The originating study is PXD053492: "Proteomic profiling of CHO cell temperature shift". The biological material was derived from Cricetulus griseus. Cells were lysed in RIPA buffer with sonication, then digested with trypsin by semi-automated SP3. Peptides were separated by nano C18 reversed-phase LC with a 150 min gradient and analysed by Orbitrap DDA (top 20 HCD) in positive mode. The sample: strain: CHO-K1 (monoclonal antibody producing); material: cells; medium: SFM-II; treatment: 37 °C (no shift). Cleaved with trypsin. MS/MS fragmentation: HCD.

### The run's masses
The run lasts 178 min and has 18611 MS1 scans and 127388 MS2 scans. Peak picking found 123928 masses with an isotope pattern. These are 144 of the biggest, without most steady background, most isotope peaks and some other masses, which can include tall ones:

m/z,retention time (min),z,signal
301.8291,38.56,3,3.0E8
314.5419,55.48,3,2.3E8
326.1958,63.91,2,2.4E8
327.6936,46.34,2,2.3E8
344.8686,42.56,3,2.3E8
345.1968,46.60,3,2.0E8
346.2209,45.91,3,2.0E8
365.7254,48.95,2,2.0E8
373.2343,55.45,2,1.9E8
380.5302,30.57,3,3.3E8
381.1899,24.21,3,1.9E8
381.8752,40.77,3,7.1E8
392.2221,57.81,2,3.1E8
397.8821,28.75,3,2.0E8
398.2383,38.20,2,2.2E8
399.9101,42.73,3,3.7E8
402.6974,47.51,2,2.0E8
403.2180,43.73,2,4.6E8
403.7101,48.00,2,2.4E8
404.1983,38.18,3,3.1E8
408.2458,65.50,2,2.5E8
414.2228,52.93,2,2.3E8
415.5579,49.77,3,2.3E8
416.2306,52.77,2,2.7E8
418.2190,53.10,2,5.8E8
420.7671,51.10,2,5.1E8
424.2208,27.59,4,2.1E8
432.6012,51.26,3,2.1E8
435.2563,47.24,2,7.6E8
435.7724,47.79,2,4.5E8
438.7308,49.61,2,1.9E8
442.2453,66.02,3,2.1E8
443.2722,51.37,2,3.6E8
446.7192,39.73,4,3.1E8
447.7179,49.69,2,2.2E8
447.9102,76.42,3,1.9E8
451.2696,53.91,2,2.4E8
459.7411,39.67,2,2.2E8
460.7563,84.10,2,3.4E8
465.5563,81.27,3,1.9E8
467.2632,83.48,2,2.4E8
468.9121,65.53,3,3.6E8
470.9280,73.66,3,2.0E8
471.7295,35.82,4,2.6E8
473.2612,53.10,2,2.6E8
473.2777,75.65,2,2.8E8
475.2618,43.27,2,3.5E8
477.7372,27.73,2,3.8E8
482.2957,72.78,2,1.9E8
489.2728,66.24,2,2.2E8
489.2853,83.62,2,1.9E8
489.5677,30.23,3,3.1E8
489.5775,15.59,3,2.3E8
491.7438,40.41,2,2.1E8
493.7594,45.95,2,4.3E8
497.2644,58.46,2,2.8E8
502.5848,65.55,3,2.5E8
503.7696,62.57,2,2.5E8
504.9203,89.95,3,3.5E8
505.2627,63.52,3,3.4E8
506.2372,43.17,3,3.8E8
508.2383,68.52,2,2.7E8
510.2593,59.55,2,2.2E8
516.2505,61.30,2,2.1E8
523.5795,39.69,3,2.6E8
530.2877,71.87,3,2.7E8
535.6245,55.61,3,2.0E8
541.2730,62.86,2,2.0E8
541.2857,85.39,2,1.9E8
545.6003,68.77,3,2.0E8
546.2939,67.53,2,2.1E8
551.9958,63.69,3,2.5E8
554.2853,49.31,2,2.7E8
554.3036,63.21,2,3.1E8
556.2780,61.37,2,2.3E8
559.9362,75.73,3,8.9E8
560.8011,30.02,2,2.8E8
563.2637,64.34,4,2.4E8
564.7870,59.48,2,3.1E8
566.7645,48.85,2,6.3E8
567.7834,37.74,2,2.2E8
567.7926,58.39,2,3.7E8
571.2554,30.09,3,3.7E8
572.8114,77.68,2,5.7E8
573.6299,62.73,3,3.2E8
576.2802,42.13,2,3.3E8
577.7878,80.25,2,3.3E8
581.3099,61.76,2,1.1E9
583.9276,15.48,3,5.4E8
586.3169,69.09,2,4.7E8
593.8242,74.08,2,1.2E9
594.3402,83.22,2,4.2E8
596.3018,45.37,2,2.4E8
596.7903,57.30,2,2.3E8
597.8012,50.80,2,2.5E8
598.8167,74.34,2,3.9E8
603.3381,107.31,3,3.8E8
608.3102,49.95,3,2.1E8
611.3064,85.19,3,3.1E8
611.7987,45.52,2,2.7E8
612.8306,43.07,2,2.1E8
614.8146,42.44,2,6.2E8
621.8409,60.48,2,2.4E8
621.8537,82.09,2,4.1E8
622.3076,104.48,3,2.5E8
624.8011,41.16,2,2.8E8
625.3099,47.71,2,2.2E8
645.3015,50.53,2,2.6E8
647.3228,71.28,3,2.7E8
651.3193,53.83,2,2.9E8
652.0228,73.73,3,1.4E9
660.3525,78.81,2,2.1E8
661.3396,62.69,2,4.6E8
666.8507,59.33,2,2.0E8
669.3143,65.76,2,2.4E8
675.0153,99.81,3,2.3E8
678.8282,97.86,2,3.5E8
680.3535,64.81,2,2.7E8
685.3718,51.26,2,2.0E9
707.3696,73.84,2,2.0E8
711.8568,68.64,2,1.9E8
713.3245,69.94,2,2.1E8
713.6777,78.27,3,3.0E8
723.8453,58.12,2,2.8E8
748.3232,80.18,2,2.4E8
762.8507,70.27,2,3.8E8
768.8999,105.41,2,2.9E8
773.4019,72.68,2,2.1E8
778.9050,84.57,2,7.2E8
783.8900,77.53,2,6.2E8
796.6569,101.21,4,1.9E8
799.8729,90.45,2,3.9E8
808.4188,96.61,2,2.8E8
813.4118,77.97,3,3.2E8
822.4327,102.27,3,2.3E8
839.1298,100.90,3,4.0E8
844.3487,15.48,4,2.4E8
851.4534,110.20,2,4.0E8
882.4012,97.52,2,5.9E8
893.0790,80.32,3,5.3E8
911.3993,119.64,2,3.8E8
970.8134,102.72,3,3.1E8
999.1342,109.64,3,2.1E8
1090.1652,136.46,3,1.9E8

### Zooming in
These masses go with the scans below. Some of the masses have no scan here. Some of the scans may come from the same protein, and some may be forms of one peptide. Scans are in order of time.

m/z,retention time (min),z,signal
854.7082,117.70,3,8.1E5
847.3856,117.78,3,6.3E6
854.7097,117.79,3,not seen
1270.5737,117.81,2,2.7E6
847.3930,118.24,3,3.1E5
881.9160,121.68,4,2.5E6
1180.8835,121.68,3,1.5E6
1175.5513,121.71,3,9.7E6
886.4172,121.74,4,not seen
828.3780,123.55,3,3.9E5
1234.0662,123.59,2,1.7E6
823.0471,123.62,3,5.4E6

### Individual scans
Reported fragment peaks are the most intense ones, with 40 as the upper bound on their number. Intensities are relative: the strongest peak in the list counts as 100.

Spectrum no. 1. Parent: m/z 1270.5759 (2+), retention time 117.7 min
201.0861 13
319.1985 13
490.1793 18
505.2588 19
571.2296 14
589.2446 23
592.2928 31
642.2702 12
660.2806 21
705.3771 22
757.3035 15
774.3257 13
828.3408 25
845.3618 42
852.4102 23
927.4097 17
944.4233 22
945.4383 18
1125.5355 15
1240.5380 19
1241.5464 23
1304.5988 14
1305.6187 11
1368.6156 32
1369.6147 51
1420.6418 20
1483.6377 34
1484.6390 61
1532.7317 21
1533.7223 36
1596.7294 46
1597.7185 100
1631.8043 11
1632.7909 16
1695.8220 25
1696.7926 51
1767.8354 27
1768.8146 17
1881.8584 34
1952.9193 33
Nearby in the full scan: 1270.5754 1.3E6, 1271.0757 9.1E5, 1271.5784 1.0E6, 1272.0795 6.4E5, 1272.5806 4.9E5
Peptide candidates:
#1 AESSDVANAVLDGADC[+57.0215]IM[+15.9949]LSGETAK: confident
From: Pyruvate kinase (Pkm, A0A9J7K853)
Fragment assignments:
b2	201.0861
y3	319.1985
b5	490.1793
y5	505.2588
b6-H2O	571.2296
b6	589.2446
y6	592.2928
b7-H2O	642.2702
b7	660.2806
y7	705.3771
b8-NH3	757.3035
b8	774.3257
b9-NH3	828.3408
b9	845.3618
y8	852.4102
b10-NH3	927.4097
b10	944.4233
y10	1125.5355
y11	1240.5380
y11 iso1	1241.5464
y13	1368.6156
y13 iso1	1369.6147
y14	1483.6377
y14 iso1	1484.6390
y15-CH4SO	1532.7317
y15-CH4SO iso1	1533.7223
y15	1596.7294

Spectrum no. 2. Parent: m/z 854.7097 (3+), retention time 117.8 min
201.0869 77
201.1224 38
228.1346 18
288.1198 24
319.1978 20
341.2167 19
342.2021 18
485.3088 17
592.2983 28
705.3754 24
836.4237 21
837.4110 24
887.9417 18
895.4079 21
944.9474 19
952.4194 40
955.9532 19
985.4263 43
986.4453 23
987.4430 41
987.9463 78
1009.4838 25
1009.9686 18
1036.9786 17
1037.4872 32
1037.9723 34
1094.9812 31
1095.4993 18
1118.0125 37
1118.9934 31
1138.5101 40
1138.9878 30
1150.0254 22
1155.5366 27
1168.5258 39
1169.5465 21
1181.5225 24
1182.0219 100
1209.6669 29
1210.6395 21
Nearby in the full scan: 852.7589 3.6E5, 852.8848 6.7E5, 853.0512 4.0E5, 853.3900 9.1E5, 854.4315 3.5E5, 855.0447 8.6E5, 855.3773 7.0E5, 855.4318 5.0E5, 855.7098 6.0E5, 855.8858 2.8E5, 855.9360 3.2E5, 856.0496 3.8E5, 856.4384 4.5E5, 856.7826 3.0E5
Peptide candidates:
#1 AESSDVANAVLDGADC[+57.0215]IM[+15.9949]LSGETAK and a sodium ion in place of a proton (+21.982 Da), position not fixed by the fragments: tentative
From: Pyruvate kinase (Pkm, A0A9J7K853), if the peptide is right
Fragment assignments:
b2	201.0869
y2-NH3	201.1224
b3	288.1198
y3	319.1978
y6	592.2983
y7	705.3754
y19++	987.4430
y19++ iso1	987.9463
y20++	1036.9786
y20++ iso1	1037.4872
y23++	1181.5225

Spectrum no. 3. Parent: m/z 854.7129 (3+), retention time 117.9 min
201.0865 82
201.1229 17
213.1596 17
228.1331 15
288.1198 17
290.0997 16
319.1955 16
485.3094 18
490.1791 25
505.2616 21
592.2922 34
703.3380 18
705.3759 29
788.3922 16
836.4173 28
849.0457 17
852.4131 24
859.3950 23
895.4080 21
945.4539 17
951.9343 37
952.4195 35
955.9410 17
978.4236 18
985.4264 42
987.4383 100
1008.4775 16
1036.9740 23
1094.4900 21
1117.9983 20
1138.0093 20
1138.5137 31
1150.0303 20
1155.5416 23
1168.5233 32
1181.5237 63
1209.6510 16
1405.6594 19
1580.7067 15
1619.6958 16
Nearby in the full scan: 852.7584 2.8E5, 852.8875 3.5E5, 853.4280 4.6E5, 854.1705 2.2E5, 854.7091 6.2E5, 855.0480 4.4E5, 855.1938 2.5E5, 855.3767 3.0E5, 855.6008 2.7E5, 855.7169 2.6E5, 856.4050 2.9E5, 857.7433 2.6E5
Relative to scan 1, the neutral mass is about 21.98 Da heavier. Recurring here: that scan's b2, b5, y3, y5, y6, y7 and y8.
Peptide candidates:
#1 AESSDVANAVLDGADC[+57.0215]IM[+15.9949]LSGETAK, carrying a sodium ion in place of a proton (+21.982 Da) at an undetermined site: fairly confident
From: Pyruvate kinase (Pkm, A0A9J7K853)
Fragment assignments:
b2	201.0865
y2-NH3	201.1229
int VL	213.1596
b3	288.1198
int SSD	290.0997
y3	319.1955
b5	490.1791
y5	505.2616
y6	592.2922
y7	705.3759
prec-NH3+++	849.0457
y8	852.4131
y16++	859.3950
y18++	951.9343
y19++	987.4383
y20++	1036.9740
y21++	1094.4900
y22++	1138.0093
y22++ iso1	1138.5137
y23++	1181.5237

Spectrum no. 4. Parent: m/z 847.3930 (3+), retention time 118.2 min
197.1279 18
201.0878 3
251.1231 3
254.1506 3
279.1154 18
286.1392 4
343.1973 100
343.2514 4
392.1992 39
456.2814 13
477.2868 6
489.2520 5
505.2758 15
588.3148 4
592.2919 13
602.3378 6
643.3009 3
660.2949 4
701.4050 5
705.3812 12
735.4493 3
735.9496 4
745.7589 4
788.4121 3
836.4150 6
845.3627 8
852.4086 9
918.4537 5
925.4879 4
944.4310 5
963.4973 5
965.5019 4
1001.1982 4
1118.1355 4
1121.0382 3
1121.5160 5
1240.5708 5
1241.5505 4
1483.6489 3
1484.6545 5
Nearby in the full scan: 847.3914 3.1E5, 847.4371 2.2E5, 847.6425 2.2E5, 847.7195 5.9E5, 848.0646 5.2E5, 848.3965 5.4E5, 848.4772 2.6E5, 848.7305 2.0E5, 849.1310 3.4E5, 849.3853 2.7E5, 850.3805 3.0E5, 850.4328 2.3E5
The same neutral mass as scan 1, at another charge. Shared peaks include scan 1's b2, b7, b9, b10, y6, y7, y8 and y14.
Peptide candidates:
#1 AESSDVANAVLDGADC[+57.0215]IM[+15.9949]LSGETAK: fairly confident
From: Pyruvate kinase (Pkm, A0A9J7K853)
Fragment assignments:
b2	201.0878
y6	592.2919
b7	660.2949
y7	705.3812
b9	845.3627
y8	852.4086
b10	944.4310
y9	965.5019
y11	1240.5708
y14	1483.6489
y14 iso1	1484.6545

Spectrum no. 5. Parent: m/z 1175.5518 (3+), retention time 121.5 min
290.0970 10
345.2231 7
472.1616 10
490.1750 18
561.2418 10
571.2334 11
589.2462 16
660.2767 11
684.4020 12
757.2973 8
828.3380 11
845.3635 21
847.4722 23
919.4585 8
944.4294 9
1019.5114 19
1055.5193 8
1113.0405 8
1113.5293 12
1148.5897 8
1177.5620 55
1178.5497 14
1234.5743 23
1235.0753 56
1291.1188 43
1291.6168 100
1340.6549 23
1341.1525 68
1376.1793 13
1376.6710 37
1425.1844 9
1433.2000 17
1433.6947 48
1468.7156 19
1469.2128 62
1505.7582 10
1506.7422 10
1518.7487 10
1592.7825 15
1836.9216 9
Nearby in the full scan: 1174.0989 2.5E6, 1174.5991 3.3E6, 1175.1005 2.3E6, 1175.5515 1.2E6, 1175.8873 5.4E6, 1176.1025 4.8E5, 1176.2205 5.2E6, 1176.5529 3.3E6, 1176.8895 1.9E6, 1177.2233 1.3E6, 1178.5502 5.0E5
Relative to scan 4, this peptide measures about 984.48 Da heavier. Shared peaks include that scan's b9 and b10. Shifted by that mass: that scan's y8 to 1836.9216 (y17 here).
Peptide candidates:
#1 AESSDVANAVLDGADC[+57.0215]IMLSGETAKGDYPLEAVR: fairly confident
From: Pyruvate kinase (Pkm, A0A9J7K853)
Fragment assignments:
int SSD	290.0970
y3	345.2231
b5-H2O	472.1616
b5	490.1750
b6-H2O	571.2334
b6	589.2462
b7	660.2767
y6	684.4020
b8-NH3	757.2973
b9-NH3	828.3380
b9	845.3635
y7	847.4722
b10	944.4294
y9	1019.5114
y19++	1055.5193
y20++	1113.0405
y23++	1234.5743
y23++ iso1	1235.0753
y24++	1291.1188
y24++ iso1	1291.6168
y25++	1340.6549
y25++ iso1	1341.1525
y26++	1376.1793
y26++ iso1	1376.6710
y27++	1433.2000
y27++ iso1	1433.6947
y28++	1468.7156
y28++ iso1	1469.2128
y14	1505.7582
y15	1592.7825
y17	1836.9216

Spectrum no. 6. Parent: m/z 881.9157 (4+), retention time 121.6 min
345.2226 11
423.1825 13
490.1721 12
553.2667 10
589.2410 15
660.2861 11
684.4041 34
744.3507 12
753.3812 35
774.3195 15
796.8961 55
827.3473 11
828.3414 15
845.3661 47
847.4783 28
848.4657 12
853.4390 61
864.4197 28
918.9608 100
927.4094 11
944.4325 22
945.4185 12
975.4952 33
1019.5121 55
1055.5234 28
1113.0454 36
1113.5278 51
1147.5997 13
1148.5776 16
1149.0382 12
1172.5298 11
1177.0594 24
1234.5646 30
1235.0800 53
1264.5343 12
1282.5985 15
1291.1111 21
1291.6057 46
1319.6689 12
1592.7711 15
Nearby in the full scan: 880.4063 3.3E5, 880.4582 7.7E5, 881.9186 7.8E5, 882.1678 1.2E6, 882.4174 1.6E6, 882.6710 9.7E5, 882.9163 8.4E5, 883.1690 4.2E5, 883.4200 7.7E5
Same neutral mass as scan 5, at another charge and at about the same time. The peaks in common include that scan's y6, y7, y9, y15, y19++, y20++, y23++ and y24++.
Peptide candidates:
#1 AESSDVANAVLDGADC[+57.0215]IMLSGETAKGDYPLEAVR: confident
From: Pyruvate kinase (Pkm, A0A9J7K853)
Fragment assignments:
y3	345.2226
b5	490.1721
b6	589.2410
b7	660.2861
y6	684.4041
y14++	753.3812
b8	774.3195
y15++	796.8961
b9-H2O	827.3473
b9-NH3	828.3414
b9	845.3661
y7	847.4783
y16++	853.4390
y17++	918.9608
b10-NH3	927.4094
b10	944.4325
y18++	975.4952
y9	1019.5121
y19++	1055.5234
y20++	1113.0454
y10	1147.5997
b12	1172.5298
y22++	1177.0594
y23++	1234.5646
b14-H2O	1282.5985
y24++	1291.1111
y24++ iso1	1291.6057
y15	1592.7711

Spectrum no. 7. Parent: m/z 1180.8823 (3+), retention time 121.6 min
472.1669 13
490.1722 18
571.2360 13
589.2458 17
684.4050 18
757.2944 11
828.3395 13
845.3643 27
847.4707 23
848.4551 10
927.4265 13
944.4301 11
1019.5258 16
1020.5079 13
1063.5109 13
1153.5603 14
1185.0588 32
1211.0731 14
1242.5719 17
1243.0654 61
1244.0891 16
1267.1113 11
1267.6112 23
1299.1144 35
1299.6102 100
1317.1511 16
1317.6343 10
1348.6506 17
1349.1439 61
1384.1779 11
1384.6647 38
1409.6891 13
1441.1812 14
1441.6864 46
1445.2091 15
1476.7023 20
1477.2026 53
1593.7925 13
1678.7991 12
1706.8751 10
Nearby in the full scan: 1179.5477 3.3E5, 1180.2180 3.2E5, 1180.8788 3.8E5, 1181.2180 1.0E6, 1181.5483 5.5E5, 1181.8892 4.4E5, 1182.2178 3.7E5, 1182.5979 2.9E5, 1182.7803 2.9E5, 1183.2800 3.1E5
Compared with scan 6, the neutral mass is about 15.99 Da heavier. Shared peaks include scan 6's b5, b6, b9, b10, y6, y7 and y9. Shifted by that mass, divided by the ion's charge: scan 6's y19++ to 1063.5109, y22++ to 1185.0588, y23++ to 1242.5719, y24++ to 1299.1144.
Peptide candidates:
#1 AESSDVANAVLDGADC[+57.0215]IM[+15.9949]LSGETAKGDYPLEAVR: fairly confident
From: Pyruvate kinase (Pkm, A0A9J7K853)
Fragment assignments:
b5-H2O	472.1669
b5	490.1722
b6-H2O	571.2360
b6	589.2458
y6	684.4050
b8-NH3	757.2944
b9-NH3	828.3395
b9	845.3643
y7	847.4707
b10	944.4301
y9	1019.5258
y19++	1063.5109
y22++	1185.0588
y23++	1242.5719
y24-CH4SO++	1267.1113
y24-CH4SO++ iso1	1267.6112
y24++	1299.1144
y24++ iso1	1299.6102
y25++	1348.6506
y26++	1384.1779
y27++	1441.1812
y28++	1476.7023
y28++ iso1	1477.2026

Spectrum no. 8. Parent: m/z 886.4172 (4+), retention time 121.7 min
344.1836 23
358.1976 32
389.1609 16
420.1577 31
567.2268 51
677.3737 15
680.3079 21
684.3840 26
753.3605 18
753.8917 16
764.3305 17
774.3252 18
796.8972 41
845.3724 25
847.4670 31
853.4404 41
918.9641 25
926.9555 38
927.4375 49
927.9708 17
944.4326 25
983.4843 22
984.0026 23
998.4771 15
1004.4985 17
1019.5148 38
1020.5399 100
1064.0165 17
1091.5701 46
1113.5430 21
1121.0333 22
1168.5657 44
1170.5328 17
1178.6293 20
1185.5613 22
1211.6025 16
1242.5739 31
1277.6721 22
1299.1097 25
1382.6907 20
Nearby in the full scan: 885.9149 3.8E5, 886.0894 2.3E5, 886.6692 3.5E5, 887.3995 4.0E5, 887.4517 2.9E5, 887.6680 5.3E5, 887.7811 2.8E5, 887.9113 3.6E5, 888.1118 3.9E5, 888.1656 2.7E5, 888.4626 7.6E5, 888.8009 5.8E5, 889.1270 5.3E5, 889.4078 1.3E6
Peptide candidates:
#1 AESSDVANAVLDGADC[+57.0215]IM[+15.9949]LSGETAKGDYPLEAVR with an M+2 precursor: fairly confident
From: Pyruvate kinase (Pkm, A0A9J7K853)
Fragment assignments:
b8	774.3252
y15++	796.8972
b9	845.3724
y7	847.4670
y16++	853.4404
y17++	926.9555
b10	944.4326
y9	1019.5148
y20++	1121.0333
y23++	1242.5739
y24++	1299.1097

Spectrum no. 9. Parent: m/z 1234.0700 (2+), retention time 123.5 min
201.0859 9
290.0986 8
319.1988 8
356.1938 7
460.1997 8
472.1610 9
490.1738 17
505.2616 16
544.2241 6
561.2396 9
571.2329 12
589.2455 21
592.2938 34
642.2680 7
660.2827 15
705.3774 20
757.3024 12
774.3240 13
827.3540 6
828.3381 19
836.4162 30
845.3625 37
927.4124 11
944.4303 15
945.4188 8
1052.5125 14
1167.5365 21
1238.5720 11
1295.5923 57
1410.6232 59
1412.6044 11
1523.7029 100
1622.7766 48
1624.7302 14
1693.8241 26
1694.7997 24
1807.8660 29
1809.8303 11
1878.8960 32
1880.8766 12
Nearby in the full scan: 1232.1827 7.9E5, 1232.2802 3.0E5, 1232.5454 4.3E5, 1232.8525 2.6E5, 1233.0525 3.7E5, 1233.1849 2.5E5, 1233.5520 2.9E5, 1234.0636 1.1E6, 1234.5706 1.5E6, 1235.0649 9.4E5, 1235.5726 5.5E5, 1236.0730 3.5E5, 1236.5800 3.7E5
Relative to scan 1, the neutral mass is about 73.01 Da lighter. Shared peaks include scan 1's b7, b8, b9, b10, y3, y5, y6 and y7. Shifted by that mass: that scan's y10 to 1052.5125, y11 to 1167.5365, y13 to 1295.5923, y14 to 1410.6232, y15 to 1523.7029.
Peptide candidates:
#1 AESSDVANAVLDGADCIMLSGETAK: confident
From: Pyruvate kinase (Pkm, A0A9J7K853)
Fragment assignments:
b2	201.0859
int SSD	290.0986
y3	319.1988
int VANA	356.1938
b5	490.1738
y5	505.2616
b6-H2O	571.2329
b6	589.2455
y6	592.2938
b7-H2O	642.2680
b7	660.2827
y7	705.3774
b8-NH3	757.3024
b8	774.3240
b9-H2O	827.3540
b9-NH3	828.3381
y8	836.4162
b9	845.3625
b10-NH3	927.4124
b10	944.4303
y10	1052.5125
y11	1167.5365
y12	1238.5720
y13	1295.5923
y14	1410.6232
y15	1523.7029
y16	1622.7766
y17	1693.8241
y18	1807.8660
y19	1878.8960

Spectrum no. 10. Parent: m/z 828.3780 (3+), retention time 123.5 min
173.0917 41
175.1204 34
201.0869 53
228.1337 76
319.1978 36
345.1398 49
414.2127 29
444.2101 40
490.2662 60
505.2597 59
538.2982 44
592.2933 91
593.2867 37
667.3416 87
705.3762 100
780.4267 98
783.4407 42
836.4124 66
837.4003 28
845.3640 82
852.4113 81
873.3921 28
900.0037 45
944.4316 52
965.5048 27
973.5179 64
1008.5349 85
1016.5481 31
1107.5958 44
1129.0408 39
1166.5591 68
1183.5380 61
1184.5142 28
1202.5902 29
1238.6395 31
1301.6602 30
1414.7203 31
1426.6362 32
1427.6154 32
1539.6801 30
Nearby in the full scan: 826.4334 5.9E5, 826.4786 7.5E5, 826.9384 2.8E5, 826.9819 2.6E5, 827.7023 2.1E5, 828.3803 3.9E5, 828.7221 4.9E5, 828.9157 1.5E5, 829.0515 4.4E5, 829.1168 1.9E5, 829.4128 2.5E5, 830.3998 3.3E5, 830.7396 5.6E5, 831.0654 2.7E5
Against scan 1, this peptide measures about 57.03 Da lighter. Shared peaks include that scan's b2, b9, b10, y3, y5, y6, y7 and y8. Shifted by that mass: scan 1's y11 to 1183.5380.
Peptide candidates:
#1 AESSDVANAVLDGADCIM[+15.9949]LSGETAK: fairly confident
From: Pyruvate kinase (Pkm, A0A9J7K853)
Fragment assignments:
a2	173.0917
b2	201.0869
y3	319.1978
y5	505.2597
y6	592.2933
y7	705.3762
b9	845.3640
y8	852.4113
b10	944.4316
y9	965.5048
y11	1183.5380

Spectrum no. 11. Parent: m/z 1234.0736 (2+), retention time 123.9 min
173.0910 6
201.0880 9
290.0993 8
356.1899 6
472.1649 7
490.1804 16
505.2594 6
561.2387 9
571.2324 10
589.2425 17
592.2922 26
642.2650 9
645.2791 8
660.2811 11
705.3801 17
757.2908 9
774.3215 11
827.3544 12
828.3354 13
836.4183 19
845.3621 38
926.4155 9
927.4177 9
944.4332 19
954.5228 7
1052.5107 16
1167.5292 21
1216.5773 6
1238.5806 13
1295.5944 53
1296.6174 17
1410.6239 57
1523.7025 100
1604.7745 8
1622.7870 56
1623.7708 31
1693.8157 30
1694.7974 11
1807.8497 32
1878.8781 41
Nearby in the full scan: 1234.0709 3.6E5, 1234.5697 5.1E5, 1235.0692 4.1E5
Same precursor as scan 9 and at about the same time. Recurring here: that scan's y12, y13, y14, y15, y16, y17, y18 and y19.
Peptide candidates:
#1 AESSDVANAVLDGADCIMLSGETAK: confident
From: Pyruvate kinase (Pkm, A0A9J7K853)
Fragment assignments:
a2	173.0910
b2	201.0880
int SSD	290.0993
int VANA	356.1899
b5-H2O	472.1649
b5	490.1804
y5	505.2594
b6-H2O	571.2324
b6	589.2425
y6	592.2922
b7-H2O	642.2650
b7	660.2811
y7	705.3801
b8-NH3	757.2908
b8	774.3215
b9-H2O	827.3544
b9-NH3	828.3354
y8	836.4183
b9	845.3621
b10-H2O	926.4155
b10-NH3	927.4177
b10	944.4332
y10	1052.5107
y11	1167.5292
y12	1238.5806
y13	1295.5944
y14	1410.6239
y15	1523.7025
y16-H2O	1604.7745
y16	1622.7870
y17	1693.8157
y18	1807.8497
y19	1878.8781

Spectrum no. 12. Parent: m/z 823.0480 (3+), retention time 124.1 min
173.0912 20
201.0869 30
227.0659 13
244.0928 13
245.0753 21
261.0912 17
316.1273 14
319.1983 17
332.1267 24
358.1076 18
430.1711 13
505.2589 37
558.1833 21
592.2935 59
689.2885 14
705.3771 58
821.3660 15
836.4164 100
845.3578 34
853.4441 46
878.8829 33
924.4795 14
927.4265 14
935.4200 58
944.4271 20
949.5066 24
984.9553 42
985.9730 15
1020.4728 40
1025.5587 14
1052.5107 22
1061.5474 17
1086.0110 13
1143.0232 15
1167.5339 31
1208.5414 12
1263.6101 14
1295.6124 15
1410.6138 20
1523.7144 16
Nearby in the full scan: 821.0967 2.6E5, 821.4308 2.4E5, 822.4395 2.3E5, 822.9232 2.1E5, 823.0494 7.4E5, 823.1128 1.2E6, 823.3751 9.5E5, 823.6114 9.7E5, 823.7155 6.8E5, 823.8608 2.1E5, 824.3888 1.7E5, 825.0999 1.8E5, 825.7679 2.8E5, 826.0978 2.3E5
The same neutral mass as scan 9, at another charge. The peaks in common include that scan's y6, y7, y8, y10, y11, y13, y14 and y15.
Peptide candidates:
#1 AESSDVANAVLDGADCIMLSGETAK: confident
From: Pyruvate kinase (Pkm, A0A9J7K853)
Fragment assignments:
a2	173.0912
b2	201.0869
int DGA	244.0928
y3	319.1983
int DCI	332.1267
y5	505.2589
y6	592.2935
y7	705.3771
y8	836.4164
b9	845.3578
b10	944.4271
y9	949.5066
y10	1052.5107
y11	1167.5339
y13	1295.6124
y14	1410.6138
y15	1523.7144

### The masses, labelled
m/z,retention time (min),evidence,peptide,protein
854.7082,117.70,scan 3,"AESSDVANAVLDGADC[+57.0215]IM[+15.9949]LSGETAK, carrying a sodium ion in place of a proton (+21.982 Da) at an undetermined site",Pkm
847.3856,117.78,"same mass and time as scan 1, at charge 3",AESSDVANAVLDGADC[+57.0215]IM[+15.9949]LSGETAK,Pkm
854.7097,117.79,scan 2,"AESSDVANAVLDGADC[+57.0215]IM[+15.9949]LSGETAK plus a sodium ion in place of a proton (+21.982 Da), site not determined (only a guess)","Pkm, if the peptide is right"
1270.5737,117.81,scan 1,AESSDVANAVLDGADC[+57.0215]IM[+15.9949]LSGETAK,Pkm
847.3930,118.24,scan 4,AESSDVANAVLDGADC[+57.0215]IM[+15.9949]LSGETAK,Pkm
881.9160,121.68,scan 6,AESSDVANAVLDGADC[+57.0215]IMLSGETAKGDYPLEAVR,Pkm
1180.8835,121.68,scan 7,AESSDVANAVLDGADC[+57.0215]IM[+15.9949]LSGETAKGDYPLEAVR,Pkm
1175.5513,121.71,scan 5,AESSDVANAVLDGADC[+57.0215]IMLSGETAKGDYPLEAVR,Pkm
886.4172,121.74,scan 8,AESSDVANAVLDGADC[+57.0215]IM[+15.9949]LSGETAKGDYPLEAVR with an M+2 precursor,Pkm
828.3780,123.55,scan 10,AESSDVANAVLDGADCIM[+15.9949]LSGETAK,Pkm
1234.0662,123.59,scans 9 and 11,AESSDVANAVLDGADCIMLSGETAK,Pkm
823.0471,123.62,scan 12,AESSDVANAVLDGADCIMLSGETAK,Pkm

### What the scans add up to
- Scans 1, 3, 4, 5, 6, 7, 8, 9, 10, 11 and 12: 2 peptides of Pyruvate kinase (Pkm, A0A9J7K853). These scans cover residues 403-436 of its 591 residues. Scan 2 may belong here too.